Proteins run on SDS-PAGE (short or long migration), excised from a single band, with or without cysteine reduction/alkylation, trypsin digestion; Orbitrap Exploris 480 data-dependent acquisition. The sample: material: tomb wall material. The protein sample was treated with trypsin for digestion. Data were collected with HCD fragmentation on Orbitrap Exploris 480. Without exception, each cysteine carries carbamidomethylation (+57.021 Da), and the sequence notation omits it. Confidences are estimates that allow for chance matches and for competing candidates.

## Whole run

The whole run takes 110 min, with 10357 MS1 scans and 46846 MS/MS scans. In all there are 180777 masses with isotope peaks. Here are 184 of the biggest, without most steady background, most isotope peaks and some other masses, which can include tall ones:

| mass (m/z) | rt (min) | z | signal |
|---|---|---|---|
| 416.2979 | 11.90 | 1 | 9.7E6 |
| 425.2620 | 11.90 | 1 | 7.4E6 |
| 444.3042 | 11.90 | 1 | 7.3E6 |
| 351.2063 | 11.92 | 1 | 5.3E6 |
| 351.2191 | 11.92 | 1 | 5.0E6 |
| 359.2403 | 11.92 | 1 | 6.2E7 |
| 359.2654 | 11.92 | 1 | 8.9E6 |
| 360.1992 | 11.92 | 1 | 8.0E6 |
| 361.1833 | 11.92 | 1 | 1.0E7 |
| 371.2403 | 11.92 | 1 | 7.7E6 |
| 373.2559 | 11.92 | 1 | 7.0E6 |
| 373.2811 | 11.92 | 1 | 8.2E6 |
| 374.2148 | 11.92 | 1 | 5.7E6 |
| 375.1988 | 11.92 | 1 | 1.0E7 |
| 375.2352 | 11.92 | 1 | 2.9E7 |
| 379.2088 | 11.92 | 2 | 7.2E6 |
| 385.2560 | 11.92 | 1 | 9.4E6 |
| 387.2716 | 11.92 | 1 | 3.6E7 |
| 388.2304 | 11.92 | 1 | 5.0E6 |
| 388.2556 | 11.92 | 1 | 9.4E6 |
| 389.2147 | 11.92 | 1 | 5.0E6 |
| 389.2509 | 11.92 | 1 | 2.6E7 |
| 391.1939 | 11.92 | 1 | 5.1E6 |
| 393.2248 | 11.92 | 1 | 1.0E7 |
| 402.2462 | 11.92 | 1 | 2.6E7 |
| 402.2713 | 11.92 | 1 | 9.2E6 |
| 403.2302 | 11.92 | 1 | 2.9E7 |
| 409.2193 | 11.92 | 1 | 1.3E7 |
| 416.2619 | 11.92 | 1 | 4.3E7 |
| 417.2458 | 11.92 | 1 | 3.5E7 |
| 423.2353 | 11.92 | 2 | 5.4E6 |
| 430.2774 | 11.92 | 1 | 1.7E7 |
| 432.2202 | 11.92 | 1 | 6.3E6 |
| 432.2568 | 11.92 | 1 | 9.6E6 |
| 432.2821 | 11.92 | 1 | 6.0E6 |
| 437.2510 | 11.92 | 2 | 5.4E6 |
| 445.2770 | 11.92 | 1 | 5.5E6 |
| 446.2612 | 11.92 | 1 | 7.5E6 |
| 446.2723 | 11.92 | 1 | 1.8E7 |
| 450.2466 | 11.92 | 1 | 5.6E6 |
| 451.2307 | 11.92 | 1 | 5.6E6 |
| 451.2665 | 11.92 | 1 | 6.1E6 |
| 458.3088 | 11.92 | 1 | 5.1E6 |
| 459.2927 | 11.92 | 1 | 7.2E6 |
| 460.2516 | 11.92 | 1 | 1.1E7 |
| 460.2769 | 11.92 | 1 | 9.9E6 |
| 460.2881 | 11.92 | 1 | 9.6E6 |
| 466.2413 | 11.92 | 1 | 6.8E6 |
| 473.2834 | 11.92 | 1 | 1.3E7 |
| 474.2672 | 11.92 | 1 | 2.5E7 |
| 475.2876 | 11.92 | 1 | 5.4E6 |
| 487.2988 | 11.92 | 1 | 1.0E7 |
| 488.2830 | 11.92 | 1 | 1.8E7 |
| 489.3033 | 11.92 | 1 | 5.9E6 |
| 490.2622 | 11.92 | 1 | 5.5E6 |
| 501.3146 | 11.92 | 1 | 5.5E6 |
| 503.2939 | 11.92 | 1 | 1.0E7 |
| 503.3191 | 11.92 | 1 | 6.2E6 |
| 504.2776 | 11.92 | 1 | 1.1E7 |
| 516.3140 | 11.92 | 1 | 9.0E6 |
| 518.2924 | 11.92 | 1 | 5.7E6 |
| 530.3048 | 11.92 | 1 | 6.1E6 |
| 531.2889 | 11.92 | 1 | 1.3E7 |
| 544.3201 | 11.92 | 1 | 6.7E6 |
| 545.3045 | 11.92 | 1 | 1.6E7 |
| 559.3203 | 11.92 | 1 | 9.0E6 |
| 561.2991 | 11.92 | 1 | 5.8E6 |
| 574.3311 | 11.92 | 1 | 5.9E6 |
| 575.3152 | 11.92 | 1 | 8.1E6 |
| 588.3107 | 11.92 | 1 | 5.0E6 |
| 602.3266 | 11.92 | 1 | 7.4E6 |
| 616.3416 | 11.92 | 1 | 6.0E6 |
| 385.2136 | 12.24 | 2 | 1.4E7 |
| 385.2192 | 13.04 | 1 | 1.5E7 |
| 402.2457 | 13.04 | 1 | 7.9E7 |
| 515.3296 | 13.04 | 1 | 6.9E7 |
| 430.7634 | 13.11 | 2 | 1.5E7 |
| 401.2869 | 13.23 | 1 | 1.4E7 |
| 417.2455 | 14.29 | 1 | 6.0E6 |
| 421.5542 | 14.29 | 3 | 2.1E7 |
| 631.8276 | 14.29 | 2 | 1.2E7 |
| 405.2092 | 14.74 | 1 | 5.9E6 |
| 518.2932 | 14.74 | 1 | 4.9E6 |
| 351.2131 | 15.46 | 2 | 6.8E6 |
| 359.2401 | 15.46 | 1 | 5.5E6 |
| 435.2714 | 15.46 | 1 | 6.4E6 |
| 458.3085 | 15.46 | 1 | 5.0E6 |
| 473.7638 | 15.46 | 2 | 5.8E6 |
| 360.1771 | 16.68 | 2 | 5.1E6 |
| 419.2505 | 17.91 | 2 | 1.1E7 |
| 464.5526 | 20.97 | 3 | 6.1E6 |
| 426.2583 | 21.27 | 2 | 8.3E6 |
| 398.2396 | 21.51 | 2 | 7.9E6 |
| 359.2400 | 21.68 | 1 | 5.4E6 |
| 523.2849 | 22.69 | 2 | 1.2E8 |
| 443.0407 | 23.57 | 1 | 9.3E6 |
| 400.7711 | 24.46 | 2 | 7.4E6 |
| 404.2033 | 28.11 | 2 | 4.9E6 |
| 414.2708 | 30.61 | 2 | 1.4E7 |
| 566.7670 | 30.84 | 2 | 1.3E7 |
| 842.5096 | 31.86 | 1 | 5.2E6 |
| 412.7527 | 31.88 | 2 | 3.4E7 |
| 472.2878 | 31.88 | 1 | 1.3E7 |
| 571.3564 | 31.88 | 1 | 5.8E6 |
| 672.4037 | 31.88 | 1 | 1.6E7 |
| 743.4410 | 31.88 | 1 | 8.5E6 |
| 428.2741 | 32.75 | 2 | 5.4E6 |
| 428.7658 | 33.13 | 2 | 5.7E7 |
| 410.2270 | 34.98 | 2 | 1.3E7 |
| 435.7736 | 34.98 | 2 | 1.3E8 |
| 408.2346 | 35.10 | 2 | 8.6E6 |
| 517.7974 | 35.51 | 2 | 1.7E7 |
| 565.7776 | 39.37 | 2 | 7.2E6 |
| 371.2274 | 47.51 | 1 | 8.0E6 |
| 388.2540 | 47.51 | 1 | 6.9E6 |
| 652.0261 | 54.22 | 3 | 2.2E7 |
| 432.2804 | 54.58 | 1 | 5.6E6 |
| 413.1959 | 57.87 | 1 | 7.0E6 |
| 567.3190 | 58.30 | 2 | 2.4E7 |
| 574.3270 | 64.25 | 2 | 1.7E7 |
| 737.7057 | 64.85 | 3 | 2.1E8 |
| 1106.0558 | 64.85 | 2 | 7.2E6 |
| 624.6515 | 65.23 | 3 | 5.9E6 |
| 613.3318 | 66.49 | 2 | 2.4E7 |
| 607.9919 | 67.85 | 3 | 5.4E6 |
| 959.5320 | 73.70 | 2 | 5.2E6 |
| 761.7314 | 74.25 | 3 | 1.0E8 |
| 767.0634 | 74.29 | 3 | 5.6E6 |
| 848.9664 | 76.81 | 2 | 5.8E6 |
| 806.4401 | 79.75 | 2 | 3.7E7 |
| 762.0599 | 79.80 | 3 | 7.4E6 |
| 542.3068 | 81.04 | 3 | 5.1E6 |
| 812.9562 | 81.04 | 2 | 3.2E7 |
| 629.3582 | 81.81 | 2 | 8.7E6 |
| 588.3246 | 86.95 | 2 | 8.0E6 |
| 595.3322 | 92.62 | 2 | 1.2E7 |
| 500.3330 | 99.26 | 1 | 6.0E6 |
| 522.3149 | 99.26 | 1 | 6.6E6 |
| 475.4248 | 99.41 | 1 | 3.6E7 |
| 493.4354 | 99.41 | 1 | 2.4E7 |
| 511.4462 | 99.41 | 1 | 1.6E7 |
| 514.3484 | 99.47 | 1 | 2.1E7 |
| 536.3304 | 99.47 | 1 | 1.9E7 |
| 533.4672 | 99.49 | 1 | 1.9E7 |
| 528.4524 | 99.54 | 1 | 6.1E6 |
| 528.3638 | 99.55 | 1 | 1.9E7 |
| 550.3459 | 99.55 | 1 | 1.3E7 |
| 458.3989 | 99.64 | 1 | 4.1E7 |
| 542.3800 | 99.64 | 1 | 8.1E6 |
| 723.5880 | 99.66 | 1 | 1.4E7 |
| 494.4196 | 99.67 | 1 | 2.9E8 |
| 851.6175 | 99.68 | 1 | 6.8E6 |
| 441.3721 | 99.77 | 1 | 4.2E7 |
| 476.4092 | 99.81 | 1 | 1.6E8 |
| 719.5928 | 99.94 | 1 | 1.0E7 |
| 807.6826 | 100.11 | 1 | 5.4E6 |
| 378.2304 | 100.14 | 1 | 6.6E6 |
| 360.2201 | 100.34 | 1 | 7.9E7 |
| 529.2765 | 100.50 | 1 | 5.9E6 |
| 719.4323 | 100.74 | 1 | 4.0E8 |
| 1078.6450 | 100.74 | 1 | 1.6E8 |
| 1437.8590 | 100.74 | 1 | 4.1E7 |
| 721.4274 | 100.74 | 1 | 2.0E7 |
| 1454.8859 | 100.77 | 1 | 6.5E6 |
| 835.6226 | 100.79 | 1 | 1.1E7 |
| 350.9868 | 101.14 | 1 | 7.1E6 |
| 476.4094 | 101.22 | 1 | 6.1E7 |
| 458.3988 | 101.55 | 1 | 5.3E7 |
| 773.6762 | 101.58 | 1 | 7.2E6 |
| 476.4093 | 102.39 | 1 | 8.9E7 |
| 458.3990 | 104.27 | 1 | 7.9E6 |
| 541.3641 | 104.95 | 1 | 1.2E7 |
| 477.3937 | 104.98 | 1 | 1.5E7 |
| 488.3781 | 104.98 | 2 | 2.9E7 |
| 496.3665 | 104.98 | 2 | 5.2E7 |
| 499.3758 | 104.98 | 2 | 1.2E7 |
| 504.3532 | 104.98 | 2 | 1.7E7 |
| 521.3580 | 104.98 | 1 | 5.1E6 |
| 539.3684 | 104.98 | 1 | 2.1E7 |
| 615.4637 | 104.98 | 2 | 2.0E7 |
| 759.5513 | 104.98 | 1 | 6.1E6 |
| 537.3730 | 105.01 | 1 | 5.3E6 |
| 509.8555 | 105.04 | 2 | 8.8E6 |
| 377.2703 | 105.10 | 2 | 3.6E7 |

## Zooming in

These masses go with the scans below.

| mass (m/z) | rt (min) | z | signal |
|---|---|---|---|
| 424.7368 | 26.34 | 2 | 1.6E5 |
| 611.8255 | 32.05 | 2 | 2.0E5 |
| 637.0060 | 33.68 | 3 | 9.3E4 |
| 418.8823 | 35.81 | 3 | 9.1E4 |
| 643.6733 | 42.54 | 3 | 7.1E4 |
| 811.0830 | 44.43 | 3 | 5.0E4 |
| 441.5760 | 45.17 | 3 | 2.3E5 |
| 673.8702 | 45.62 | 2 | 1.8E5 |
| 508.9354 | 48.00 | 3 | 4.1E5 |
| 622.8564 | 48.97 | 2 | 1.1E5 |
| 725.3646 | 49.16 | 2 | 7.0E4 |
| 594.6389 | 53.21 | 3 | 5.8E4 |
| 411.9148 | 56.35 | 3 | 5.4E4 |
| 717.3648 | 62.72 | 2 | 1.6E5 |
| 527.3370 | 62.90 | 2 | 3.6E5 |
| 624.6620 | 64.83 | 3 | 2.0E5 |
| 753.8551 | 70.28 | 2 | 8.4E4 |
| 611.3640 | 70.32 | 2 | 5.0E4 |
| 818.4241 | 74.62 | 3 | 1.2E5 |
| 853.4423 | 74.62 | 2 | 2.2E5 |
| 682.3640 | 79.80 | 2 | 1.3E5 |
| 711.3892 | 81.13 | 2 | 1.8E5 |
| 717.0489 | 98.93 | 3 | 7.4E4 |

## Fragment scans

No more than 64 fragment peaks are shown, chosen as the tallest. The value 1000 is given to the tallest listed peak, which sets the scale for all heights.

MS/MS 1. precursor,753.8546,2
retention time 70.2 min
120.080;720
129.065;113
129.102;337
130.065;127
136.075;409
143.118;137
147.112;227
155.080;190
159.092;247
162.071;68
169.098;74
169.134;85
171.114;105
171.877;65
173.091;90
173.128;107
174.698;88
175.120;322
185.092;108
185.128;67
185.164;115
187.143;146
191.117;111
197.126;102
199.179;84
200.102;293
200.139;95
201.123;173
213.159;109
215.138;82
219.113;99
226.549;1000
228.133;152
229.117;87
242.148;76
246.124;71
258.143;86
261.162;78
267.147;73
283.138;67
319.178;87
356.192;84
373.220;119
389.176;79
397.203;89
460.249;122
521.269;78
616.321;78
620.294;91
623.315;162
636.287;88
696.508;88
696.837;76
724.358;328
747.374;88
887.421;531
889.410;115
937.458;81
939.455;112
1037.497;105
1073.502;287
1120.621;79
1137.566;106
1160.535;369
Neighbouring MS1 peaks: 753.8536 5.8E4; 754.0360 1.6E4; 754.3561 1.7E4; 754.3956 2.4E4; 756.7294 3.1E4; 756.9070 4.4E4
Likeliest peptide: GAAFSWYTYSPTR (prob. 0.99)
Fragment ions:
ion	m/z
immonium F	120.08
b2	129.07
immonium Y	136.08
immonium W	159.09
y1	175.12
internal SP	185.09
internal AF-CO	191.12
b3	200.10
internal AF	219.11
y3-NH3	356.19
y3	373.22
y4	460.25
b6	620.29
y5	623.32
y6	724.36
y7	887.42
y8	1073.50
y9	1160.54

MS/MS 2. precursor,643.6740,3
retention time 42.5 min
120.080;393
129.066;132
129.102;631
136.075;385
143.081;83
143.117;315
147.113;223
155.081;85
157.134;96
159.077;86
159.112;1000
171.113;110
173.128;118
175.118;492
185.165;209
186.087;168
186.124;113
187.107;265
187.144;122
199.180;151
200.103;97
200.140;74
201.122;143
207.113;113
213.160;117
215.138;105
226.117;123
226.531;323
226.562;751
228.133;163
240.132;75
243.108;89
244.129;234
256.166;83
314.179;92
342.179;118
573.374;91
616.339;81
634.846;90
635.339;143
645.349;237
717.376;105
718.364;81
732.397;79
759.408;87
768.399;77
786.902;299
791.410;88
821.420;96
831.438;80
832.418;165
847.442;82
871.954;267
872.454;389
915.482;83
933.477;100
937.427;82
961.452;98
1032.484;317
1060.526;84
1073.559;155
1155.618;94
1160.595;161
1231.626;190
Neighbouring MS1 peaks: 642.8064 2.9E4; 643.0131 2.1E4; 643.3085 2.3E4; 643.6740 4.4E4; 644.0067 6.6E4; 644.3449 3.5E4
Likeliest peptide: SVGIGANVAKAEDTEAAVAR (prob. 0.99)
Fragment ions:
ion	m/z
a2	159.11
y1	175.12
b2	187.11
b3-H2O	226.12
internal GIG	228.13
internal GAN	243.11
b3	244.13
internal GANV	342.18
y6	616.34
y7	717.38
y16++	786.90
y8	832.42
y18++	871.95
y18++ isotope	872.45
y9	961.45
y10	1032.48
y11	1160.60
y12	1231.63

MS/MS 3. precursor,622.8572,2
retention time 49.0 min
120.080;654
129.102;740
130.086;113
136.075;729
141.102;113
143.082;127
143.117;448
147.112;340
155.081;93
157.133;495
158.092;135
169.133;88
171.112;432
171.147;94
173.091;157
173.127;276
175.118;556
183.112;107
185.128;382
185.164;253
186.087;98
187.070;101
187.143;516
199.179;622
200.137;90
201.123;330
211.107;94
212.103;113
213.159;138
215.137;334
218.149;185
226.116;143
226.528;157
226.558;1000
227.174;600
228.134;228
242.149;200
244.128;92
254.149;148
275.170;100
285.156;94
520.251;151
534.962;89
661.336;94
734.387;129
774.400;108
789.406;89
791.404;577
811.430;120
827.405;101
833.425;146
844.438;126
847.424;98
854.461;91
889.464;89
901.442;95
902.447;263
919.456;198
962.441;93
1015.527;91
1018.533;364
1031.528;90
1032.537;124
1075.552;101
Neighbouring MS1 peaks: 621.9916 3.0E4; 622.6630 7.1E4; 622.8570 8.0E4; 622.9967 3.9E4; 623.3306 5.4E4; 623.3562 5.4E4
Likeliest peptide: IIVQGITGGMGAK (prob. 0.99)
Fragment ions:
ion	m/z
y1-H2O	129.10
y1-NH3	130.09
y1	147.11
a2	199.18
y2-H2O	200.14
y2-NH3	201.12
y2	218.15
b2	227.17
y3	275.17
internal VQG	285.16
y6	520.25
y8	734.39
y9	791.40
y10-H2O	901.44
y10-NH3	902.45
y10	919.46
y11	1018.53

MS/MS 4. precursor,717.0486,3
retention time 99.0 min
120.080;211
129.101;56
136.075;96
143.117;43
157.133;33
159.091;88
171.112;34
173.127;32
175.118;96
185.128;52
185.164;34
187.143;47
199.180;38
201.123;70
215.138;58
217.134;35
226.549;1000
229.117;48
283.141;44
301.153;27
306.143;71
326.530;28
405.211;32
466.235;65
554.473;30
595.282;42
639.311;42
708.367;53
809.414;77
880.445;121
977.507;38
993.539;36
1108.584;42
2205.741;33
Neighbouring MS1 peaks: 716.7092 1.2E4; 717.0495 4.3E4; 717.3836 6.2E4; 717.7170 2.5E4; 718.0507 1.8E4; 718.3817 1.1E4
Likeliest peptide: TGFVPQGIGADLIATIEGFSR (prob. 0.90)
Fragment ions:
ion	m/z
immonium F	120.08
y1	175.12
internal PQG	283.14
b3	306.14
b4	405.21
y4	466.24
y5	595.28
y6	708.37
y7	809.41
y8	880.45
y9	993.54

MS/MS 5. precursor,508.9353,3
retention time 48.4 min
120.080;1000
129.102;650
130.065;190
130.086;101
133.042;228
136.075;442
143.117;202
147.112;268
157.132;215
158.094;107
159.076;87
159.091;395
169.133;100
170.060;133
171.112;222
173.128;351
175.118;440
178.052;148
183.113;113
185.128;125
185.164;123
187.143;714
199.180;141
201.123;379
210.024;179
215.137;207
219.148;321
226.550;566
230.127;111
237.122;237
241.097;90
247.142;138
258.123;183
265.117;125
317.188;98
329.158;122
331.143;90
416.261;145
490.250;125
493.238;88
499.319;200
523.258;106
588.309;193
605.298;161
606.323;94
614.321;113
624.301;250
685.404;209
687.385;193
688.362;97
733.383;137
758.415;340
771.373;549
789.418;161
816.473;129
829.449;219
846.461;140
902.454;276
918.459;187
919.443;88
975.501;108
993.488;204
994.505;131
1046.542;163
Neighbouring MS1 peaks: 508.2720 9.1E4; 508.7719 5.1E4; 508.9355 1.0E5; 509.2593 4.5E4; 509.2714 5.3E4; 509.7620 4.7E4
Likeliest peptide: TITYAELKDEVSR (prob. 0.99)
Fragment ions:
ion	m/z
immonium Y	136.08
y1-NH3	158.09
y1	175.12
a2	187.14
b2	215.14
y4-NH3++	237.12
y4	490.25
y10++	605.30
y6	733.38
y7-NH3	829.45
y7	846.46
y8	975.50
y9	1046.54

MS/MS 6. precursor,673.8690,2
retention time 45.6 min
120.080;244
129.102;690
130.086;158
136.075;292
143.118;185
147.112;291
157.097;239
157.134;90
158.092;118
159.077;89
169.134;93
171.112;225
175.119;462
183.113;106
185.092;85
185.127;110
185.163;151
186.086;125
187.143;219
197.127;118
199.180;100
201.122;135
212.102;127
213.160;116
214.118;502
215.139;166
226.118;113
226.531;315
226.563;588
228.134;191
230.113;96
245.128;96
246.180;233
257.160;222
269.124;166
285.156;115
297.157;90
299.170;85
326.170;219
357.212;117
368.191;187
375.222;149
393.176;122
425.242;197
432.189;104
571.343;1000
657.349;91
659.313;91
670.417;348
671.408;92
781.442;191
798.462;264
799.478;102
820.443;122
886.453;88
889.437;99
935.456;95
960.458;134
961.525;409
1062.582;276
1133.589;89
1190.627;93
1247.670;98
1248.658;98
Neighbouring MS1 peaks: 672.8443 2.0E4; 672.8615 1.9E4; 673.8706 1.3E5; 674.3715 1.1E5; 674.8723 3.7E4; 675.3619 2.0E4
Likeliest peptide: VGGATYQVPVEVK (prob. 0.99)
Fragment ions:
ion	m/z
a2	129.10
y1-NH3	130.09
immonium Y	136.08
y1	147.11
b2	157.10
internal VP-CO	169.13
internal GGA	186.09
internal VP	197.13
internal GAT-H2O	212.10
b3	214.12
internal QV	228.13
internal GAT	230.11
y2	246.18
a4	257.16
b4	285.16
internal PVE	326.17
y3-H2O	357.21
b5-H2O	368.19
y3	375.22
internal TYQ	393.18
y5	571.34
b7-H2O	659.31
y6	670.42
y7-NH3	781.44
y7	798.46
y8	961.53
y9	1062.58
y11	1190.63
y12	1247.67

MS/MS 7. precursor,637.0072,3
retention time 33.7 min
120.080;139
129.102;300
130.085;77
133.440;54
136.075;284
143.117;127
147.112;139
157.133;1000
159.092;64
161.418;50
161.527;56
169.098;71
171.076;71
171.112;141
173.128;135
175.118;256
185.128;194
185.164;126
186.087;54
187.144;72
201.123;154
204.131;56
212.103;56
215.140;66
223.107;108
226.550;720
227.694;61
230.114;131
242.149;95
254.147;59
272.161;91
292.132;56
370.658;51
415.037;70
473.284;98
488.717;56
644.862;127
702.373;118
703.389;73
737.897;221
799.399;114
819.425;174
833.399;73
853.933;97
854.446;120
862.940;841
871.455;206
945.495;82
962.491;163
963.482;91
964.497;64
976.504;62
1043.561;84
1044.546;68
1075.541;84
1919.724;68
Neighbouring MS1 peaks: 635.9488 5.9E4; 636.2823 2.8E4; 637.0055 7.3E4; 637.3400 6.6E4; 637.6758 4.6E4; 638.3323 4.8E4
Likeliest peptide: unknown

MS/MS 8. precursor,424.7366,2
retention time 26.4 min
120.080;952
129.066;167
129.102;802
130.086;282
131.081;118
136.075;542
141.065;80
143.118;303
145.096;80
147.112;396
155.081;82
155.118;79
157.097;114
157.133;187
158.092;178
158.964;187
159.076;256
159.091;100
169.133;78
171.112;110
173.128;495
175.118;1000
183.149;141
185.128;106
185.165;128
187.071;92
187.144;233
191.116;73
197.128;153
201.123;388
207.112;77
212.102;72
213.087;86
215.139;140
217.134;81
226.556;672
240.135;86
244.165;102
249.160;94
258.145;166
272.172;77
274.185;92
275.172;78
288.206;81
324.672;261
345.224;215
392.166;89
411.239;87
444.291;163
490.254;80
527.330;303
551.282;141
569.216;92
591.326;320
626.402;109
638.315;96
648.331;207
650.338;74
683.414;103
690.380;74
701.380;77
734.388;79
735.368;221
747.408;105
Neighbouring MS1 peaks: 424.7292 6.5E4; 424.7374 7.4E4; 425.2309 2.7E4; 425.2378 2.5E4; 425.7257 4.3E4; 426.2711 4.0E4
Likeliest peptide: not identified

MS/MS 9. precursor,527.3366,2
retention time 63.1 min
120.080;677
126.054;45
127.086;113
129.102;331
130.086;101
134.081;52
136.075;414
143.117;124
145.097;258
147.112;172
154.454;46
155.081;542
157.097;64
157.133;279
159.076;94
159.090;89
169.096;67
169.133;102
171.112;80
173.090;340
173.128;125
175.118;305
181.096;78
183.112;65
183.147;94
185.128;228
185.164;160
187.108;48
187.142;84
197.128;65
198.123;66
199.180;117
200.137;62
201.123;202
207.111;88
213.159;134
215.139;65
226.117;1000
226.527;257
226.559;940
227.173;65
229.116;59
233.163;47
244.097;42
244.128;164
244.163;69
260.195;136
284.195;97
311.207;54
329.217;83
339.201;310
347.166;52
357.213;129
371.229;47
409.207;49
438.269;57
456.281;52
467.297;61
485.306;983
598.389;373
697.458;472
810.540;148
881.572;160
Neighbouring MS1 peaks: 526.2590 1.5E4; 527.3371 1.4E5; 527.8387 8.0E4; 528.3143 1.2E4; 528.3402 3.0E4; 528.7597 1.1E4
Likeliest peptide: ATALVLPQLK (prob. 0.99)
Fragment ions:
ion	m/z
y1-H2O	129.10
y1-NH3	130.09
a2	145.10
y1	147.11
b2-H2O	155.08
internal AL-CO	157.13
b2	173.09
internal AL	185.13
internal LV-CO	185.16
internal LV	213.16
b3-H2O	226.12
b3	244.13
y2	260.20
internal ALV	284.20
a4	329.22
b4-H2O	339.20
b4	357.21
y3-NH3	371.23
b5-H2O	438.27
b5	456.28
y4-H2O	467.30
y4	485.31
y5	598.39
y6	697.46
y7	810.54
y8	881.57

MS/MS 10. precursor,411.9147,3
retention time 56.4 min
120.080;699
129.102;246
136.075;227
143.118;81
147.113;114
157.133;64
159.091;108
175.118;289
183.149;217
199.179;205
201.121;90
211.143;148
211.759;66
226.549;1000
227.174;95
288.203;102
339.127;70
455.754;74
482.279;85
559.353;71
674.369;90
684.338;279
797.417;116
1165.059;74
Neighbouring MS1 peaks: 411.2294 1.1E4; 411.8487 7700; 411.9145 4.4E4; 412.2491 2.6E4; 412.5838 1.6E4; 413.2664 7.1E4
Likeliest peptide: LPLILSDGHLR (prob. 0.98)
Fragment ions:
ion	m/z
y1	175.12
a2	183.15
b2	211.14
y2	288.20
y8++	455.75
y4	482.28
y6	684.34
y7	797.42

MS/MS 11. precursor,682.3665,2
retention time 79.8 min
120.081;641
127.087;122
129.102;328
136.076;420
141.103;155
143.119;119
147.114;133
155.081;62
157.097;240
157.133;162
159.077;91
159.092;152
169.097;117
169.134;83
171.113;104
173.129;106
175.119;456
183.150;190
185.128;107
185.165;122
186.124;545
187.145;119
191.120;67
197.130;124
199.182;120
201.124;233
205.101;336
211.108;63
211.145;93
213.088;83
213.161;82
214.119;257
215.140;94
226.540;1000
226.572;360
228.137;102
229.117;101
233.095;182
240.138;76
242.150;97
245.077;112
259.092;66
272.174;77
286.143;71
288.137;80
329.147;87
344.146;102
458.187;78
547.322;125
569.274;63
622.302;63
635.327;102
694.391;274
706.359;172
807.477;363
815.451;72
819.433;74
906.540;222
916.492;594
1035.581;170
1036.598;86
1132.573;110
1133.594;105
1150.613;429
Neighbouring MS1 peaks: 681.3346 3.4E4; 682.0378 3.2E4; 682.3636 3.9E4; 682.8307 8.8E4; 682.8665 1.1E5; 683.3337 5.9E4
Likeliest peptide: NVDEVIFGLTTR (prob. 0.99)
Fragment ions:
ion	m/z
immonium F	120.08
y1	175.12
a2	186.12
b2	214.12
b3	329.15
internal VDE	344.15
b4	458.19
y5	547.32
y6	694.39
y7	807.48
y8	906.54
y9	1035.58
y10-NH3	1133.59
y10	1150.61

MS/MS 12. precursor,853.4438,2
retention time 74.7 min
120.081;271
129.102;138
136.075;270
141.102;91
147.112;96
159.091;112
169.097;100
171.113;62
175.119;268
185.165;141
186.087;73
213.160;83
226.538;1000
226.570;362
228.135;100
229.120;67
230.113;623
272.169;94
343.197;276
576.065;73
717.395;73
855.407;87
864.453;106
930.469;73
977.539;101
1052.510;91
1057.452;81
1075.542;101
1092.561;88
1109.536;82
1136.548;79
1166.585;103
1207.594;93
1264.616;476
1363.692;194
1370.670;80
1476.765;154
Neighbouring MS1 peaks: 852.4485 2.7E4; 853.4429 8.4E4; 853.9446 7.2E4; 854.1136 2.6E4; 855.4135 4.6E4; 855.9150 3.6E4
Likeliest peptide: TQLVGDDLFVTNVER (prob. 0.99)
Fragment ions:
ion	m/z
immonium F	120.08
y1	175.12
internal LV-CO	185.17
internal LV	213.16
internal DL	229.12
b2	230.11
b3	343.20
y6	717.40
y7	864.45
y8	977.54
y9-NH3	1075.54
y9	1092.56
y10	1207.59
y11	1264.62
y12	1363.69
y13	1476.77

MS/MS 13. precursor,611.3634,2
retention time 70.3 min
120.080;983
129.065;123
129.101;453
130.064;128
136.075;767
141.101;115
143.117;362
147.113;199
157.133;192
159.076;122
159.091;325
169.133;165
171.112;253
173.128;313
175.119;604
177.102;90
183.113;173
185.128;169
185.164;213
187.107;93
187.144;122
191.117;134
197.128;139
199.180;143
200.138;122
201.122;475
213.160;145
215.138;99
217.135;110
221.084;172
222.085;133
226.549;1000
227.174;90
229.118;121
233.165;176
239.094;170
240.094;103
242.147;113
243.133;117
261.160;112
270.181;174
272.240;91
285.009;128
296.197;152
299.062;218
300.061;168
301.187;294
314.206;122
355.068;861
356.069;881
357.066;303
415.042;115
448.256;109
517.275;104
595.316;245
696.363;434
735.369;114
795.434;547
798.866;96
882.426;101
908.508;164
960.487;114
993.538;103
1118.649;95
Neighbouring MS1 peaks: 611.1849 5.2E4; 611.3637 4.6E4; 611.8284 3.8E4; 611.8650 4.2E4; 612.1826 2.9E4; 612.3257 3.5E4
Likeliest peptide: LSLLVTGVTYR (prob. 0.99)
Fragment ions:
ion	m/z
immonium Y	136.08
a2	173.13
y1	175.12
b2-H2O	183.11
b2	201.12
b3-H2O	296.20
b3	314.21
y5	595.32
y6	696.36
y7	795.43
y8	908.51

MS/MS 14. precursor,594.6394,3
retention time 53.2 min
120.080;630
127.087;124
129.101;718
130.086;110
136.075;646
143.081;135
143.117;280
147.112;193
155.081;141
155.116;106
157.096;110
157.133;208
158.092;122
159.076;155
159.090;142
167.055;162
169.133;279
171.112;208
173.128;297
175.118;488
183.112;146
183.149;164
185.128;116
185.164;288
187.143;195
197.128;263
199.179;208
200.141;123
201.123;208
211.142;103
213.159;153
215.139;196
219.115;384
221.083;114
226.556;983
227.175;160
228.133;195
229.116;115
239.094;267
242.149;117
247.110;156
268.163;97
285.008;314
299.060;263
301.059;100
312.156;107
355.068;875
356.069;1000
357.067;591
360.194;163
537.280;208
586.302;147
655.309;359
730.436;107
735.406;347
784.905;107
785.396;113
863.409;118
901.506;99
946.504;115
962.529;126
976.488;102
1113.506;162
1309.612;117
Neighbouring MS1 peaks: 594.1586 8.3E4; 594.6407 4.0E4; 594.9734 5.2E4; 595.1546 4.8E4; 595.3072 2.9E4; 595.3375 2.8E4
Likeliest peptide: M(+15.99)VILPVDQGFEHGPAR (prob. 0.90)
Fragment ions:
ion	m/z
immonium F	120.08
y1-NH3	158.09
y1	175.12
b2-CH4SO	183.11
a2	219.12
b2	247.11
b3	360.19
y5	537.28
y12++	655.31
y10	1113.51
y12	1309.61

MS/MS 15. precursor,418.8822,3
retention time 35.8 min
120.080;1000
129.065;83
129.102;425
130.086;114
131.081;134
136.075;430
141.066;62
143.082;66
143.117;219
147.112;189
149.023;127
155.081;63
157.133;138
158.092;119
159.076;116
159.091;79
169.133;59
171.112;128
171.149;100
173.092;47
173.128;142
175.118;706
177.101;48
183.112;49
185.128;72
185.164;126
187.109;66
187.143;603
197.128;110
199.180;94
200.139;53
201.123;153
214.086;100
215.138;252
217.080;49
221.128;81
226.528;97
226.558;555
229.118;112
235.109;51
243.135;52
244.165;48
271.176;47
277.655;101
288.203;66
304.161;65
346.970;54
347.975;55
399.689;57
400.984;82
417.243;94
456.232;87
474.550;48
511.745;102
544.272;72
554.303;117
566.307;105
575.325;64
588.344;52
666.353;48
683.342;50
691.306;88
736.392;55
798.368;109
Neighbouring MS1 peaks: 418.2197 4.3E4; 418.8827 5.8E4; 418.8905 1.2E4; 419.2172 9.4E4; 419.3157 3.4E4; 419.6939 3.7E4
Likeliest peptide: TLELDEHLQ(+0.98)R (prob. 0.99)
Fragment ions:
ion	m/z
y1-NH3	158.09
y1	175.12
a2	187.14
b2-H2O	197.13
b2	215.14
y4++	277.66
y2	304.16
y6++	399.69
y3	417.24
y7++	456.23
y8-H2O++	511.75
y4	554.30
y5	683.34
y6	798.37

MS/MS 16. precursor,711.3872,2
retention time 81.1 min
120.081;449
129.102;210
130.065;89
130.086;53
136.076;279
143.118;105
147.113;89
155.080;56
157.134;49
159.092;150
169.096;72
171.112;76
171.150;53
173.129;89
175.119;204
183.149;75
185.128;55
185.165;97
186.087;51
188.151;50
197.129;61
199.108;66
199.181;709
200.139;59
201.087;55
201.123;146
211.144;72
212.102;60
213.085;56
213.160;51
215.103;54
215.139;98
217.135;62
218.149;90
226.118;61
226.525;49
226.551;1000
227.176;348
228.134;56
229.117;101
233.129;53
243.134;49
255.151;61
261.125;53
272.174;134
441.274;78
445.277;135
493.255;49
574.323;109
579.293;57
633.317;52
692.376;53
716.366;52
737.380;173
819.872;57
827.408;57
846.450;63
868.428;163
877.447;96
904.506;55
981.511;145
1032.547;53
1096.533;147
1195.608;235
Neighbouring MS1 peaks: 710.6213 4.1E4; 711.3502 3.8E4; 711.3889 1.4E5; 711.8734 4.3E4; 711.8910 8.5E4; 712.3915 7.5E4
Likeliest peptide: LIVDLMYEGGIAK (prob. 0.99)
Fragment ions:
ion	m/z
y1-H2O	129.10
y1-NH3	130.09
immonium Y	136.08
y1	147.11
a2	199.18
y2-H2O	200.14
y2-NH3	201.12
y2	218.15
b2	227.18
internal GGI	228.13
b4	441.27
y5	445.28
y6	574.32
y7	737.38
y8	868.43
y9	981.51
y10	1096.53
y11	1195.61

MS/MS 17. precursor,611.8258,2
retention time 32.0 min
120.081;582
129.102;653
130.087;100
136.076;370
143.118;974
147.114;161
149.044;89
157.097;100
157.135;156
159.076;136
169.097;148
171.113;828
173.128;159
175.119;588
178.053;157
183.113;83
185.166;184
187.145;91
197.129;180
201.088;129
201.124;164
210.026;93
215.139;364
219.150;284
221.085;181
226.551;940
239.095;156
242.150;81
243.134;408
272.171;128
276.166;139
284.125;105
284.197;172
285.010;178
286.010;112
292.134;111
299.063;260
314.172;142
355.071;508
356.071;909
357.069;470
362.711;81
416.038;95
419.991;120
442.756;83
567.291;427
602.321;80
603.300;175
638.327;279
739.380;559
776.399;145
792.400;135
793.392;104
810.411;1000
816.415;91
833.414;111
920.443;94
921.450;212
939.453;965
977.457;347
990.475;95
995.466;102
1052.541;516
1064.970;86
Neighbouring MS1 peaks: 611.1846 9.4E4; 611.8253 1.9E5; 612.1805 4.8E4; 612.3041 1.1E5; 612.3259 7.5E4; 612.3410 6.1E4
Likeliest peptide: AVLEATAYQTR (prob. 0.99)
Fragment ions:
ion	m/z
immonium Y	136.08
a2	143.12
b2	171.11
y1	175.12
internal EA	201.09
internal LE-CO	215.14
internal LE	243.13
y2	276.17
b3	284.20
internal LEA	314.17
y4	567.29
y5	638.33
y6	739.38
y7-H2O	792.40
y7-NH3	793.39
y7	810.41
y8-H2O	921.45
y8	939.45
y9	1052.54

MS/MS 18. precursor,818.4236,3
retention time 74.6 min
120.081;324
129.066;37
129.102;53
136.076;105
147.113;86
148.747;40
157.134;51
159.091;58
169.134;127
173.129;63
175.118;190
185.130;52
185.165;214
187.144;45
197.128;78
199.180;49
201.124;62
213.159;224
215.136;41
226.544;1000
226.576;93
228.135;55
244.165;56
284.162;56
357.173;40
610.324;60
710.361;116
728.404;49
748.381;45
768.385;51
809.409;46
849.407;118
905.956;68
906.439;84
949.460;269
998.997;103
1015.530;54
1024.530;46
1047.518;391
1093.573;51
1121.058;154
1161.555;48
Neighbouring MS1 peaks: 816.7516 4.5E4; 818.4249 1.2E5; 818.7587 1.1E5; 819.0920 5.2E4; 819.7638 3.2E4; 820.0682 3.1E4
Likeliest peptide: IVFPVSIYDAENRQQSFGQVR (prob. 0.90)
Fragment ions:
ion	m/z
immonium F	120.08
immonium Y	136.08
internal PV-CO	169.13
internal SI-CO	173.13
y1	175.12
a2	185.17
internal PV	197.13
internal SI	201.12
b2	213.16
internal QV	228.14
internal PVS	284.16
y10++	610.32
y12++	710.36
y14++	849.41
y15++	905.96
y16++	949.46
y17++	999.00
y18++	1047.52
y19++	1121.06

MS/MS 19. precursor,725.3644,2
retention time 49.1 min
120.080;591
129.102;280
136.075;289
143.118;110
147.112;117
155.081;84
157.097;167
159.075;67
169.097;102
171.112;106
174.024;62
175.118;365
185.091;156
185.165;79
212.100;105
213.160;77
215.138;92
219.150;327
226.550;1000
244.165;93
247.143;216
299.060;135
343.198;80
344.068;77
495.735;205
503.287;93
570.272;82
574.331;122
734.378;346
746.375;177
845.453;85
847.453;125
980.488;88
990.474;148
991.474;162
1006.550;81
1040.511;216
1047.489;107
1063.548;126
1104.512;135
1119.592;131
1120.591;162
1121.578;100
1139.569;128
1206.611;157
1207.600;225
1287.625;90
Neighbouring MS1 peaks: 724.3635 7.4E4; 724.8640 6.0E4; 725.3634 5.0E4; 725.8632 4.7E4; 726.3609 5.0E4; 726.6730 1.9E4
Likeliest peptide: FVVGGPM(+15.99)GDAGLTGR (prob. 0.99)
Fragment ions:
ion	m/z
immonium F	120.08
y1	175.12
internal GGP	212.10
a2	219.15
b2	247.14
internal AGLT	343.20
y10++	495.74
y5	503.29
y6	574.33
y8	746.38
y10	990.47
y10 isotope	991.47
y12-CH4SO	1040.51
y11	1047.49
y12	1104.51
y13-CH4SO	1139.57

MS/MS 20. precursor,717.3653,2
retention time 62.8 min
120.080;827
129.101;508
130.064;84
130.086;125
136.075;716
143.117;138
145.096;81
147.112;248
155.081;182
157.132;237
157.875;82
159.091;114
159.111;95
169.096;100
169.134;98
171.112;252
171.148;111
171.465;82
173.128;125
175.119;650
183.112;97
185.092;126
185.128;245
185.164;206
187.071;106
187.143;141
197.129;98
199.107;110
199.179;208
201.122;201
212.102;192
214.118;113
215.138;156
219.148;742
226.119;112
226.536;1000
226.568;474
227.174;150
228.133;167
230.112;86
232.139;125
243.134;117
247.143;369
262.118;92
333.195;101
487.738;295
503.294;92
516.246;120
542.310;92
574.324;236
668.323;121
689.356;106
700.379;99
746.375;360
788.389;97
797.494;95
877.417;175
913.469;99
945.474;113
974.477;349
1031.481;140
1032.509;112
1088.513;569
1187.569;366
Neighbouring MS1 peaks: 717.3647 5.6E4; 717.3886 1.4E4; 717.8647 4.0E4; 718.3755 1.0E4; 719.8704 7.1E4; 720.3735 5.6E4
Against scan 19, this peptide measures about 16.00 Da lighter. The peaks in common include that scan's b2, y1, y5, y6 and y8. Shifted by that mass, divided by the ion's charge: that scan's y10 to 974.48, y10++ to 487.74, y11 to 1031.48, y12 to 1088.51.
Likeliest peptide: FVVGGPMGDAGLTGR (prob. 0.99)
Fragment ions:
ion	m/z
immonium F	120.08
y1	175.12
internal GGP	212.10
internal VGG	214.12
a2	219.15
y2	232.14
b2	247.14
y10++	487.74
y5	503.29
y11++	516.25
y6	574.32
y7	689.36
y8	746.38
y9	877.42
y10	974.48
y11	1031.48
y12	1088.51
y13	1187.57

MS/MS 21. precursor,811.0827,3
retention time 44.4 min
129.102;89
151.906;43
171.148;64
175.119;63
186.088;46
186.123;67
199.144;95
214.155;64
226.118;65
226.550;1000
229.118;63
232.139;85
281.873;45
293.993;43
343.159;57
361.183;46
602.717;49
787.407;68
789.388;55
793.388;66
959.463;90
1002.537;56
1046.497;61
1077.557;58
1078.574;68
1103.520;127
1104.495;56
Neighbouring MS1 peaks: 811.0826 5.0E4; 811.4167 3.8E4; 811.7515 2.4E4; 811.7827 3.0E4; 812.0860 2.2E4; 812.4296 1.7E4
Likeliest peptide: VVITKDETTIVEGSGDQGQIEGR (prob. 0.90)
Fragment ions:
ion	m/z
a2	171.15
y1	175.12
b2	199.14
y2	232.14
y3	361.18
y7	787.41
y9	959.46
y10	1046.50
y11	1103.52

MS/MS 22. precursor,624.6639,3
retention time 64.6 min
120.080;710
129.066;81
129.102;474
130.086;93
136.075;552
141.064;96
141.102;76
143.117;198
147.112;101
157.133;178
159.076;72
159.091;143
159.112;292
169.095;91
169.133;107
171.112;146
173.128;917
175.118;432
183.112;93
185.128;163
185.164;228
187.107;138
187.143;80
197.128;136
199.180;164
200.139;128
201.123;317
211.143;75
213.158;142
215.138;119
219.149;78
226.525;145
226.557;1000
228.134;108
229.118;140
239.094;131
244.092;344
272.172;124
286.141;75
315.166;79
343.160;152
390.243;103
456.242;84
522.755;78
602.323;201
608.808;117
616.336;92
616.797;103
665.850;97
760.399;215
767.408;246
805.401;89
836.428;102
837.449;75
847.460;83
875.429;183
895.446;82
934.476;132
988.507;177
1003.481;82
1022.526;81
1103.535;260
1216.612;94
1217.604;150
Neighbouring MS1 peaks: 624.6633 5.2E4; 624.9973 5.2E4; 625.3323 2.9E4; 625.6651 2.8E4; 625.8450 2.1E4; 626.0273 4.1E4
Likeliest peptide: TVDQVLLDLDGTPDKSR (prob. 0.99)
Fragment ions:
ion	m/z
a2	173.13
y1	175.12
b2-H2O	183.11
b2	201.12
internal LDG	286.14
internal VDQ	343.16
y3	390.24
internal DQVL	456.24
y5	602.32
y11++	608.81
y7	760.40
y15++	836.43
y8	875.43
y9	988.51
y10	1103.54
y11	1216.61

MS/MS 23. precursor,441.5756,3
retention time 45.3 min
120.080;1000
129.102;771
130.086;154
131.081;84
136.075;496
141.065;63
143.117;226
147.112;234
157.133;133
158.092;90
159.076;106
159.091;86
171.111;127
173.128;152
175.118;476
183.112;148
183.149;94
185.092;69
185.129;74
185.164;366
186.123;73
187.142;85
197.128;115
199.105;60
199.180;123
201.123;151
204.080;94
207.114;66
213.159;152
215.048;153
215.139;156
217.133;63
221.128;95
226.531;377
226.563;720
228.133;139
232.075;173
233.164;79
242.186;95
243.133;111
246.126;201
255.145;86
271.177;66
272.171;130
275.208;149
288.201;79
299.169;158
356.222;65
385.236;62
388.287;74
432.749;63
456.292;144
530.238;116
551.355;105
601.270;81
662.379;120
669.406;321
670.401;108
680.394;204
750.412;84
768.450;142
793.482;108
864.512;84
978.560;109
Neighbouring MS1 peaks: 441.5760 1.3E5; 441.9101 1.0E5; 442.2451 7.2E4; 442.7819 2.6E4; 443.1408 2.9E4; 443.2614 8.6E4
Likeliest peptide: ACLNAIEYLKK (prob. 0.99)
Fragment ions:
ion	m/z
y1-H2O	129.10
y1-NH3	130.09
immonium Y	136.08
y1	147.11
a2	204.08
b2	232.08
y2	275.21
internal LNA	299.17
y3	388.29
b5	530.24
y4	551.36
y5-H2O	662.38
y5	680.39
y6	793.48
y7	864.51
y8	978.56

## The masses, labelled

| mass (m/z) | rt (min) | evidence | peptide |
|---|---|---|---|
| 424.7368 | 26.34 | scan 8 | unassigned |
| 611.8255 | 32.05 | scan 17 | AVLEATAYQTR |
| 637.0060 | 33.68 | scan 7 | unassigned |
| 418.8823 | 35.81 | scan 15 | TLELDEHLQ(+0.98)R |
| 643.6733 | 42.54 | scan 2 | SVGIGANVAKAEDTEAAVAR |
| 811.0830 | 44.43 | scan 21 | VVITKDETTIVEGSGDQGQIEGR |
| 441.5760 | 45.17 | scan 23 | ACLNAIEYLKK |
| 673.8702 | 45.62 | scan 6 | VGGATYQVPVEVK |
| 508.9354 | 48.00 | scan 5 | TITYAELKDEVSR |
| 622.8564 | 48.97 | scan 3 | IIVQGITGGMGAK |
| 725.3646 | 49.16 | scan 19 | FVVGGPM(+15.99)GDAGLTGR |
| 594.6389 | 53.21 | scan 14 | M(+15.99)VILPVDQGFEHGPAR |
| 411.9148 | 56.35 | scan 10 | LPLILSDGHLR |
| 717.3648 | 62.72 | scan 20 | FVVGGPMGDAGLTGR |
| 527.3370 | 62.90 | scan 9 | ATALVLPQLK |
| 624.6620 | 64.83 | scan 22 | TVDQVLLDLDGTPDKSR |
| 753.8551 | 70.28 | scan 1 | GAAFSWYTYSPTR |
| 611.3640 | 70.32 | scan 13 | LSLLVTGVTYR |
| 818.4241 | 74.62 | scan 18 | IVFPVSIYDAENRQQSFGQVR |
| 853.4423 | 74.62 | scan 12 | TQLVGDDLFVTNVER |
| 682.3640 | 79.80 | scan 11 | NVDEVIFGLTTR |
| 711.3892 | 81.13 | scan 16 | LIVDLMYEGGIAK |
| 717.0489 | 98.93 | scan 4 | TGFVPQGIGADLIATIEGFSR |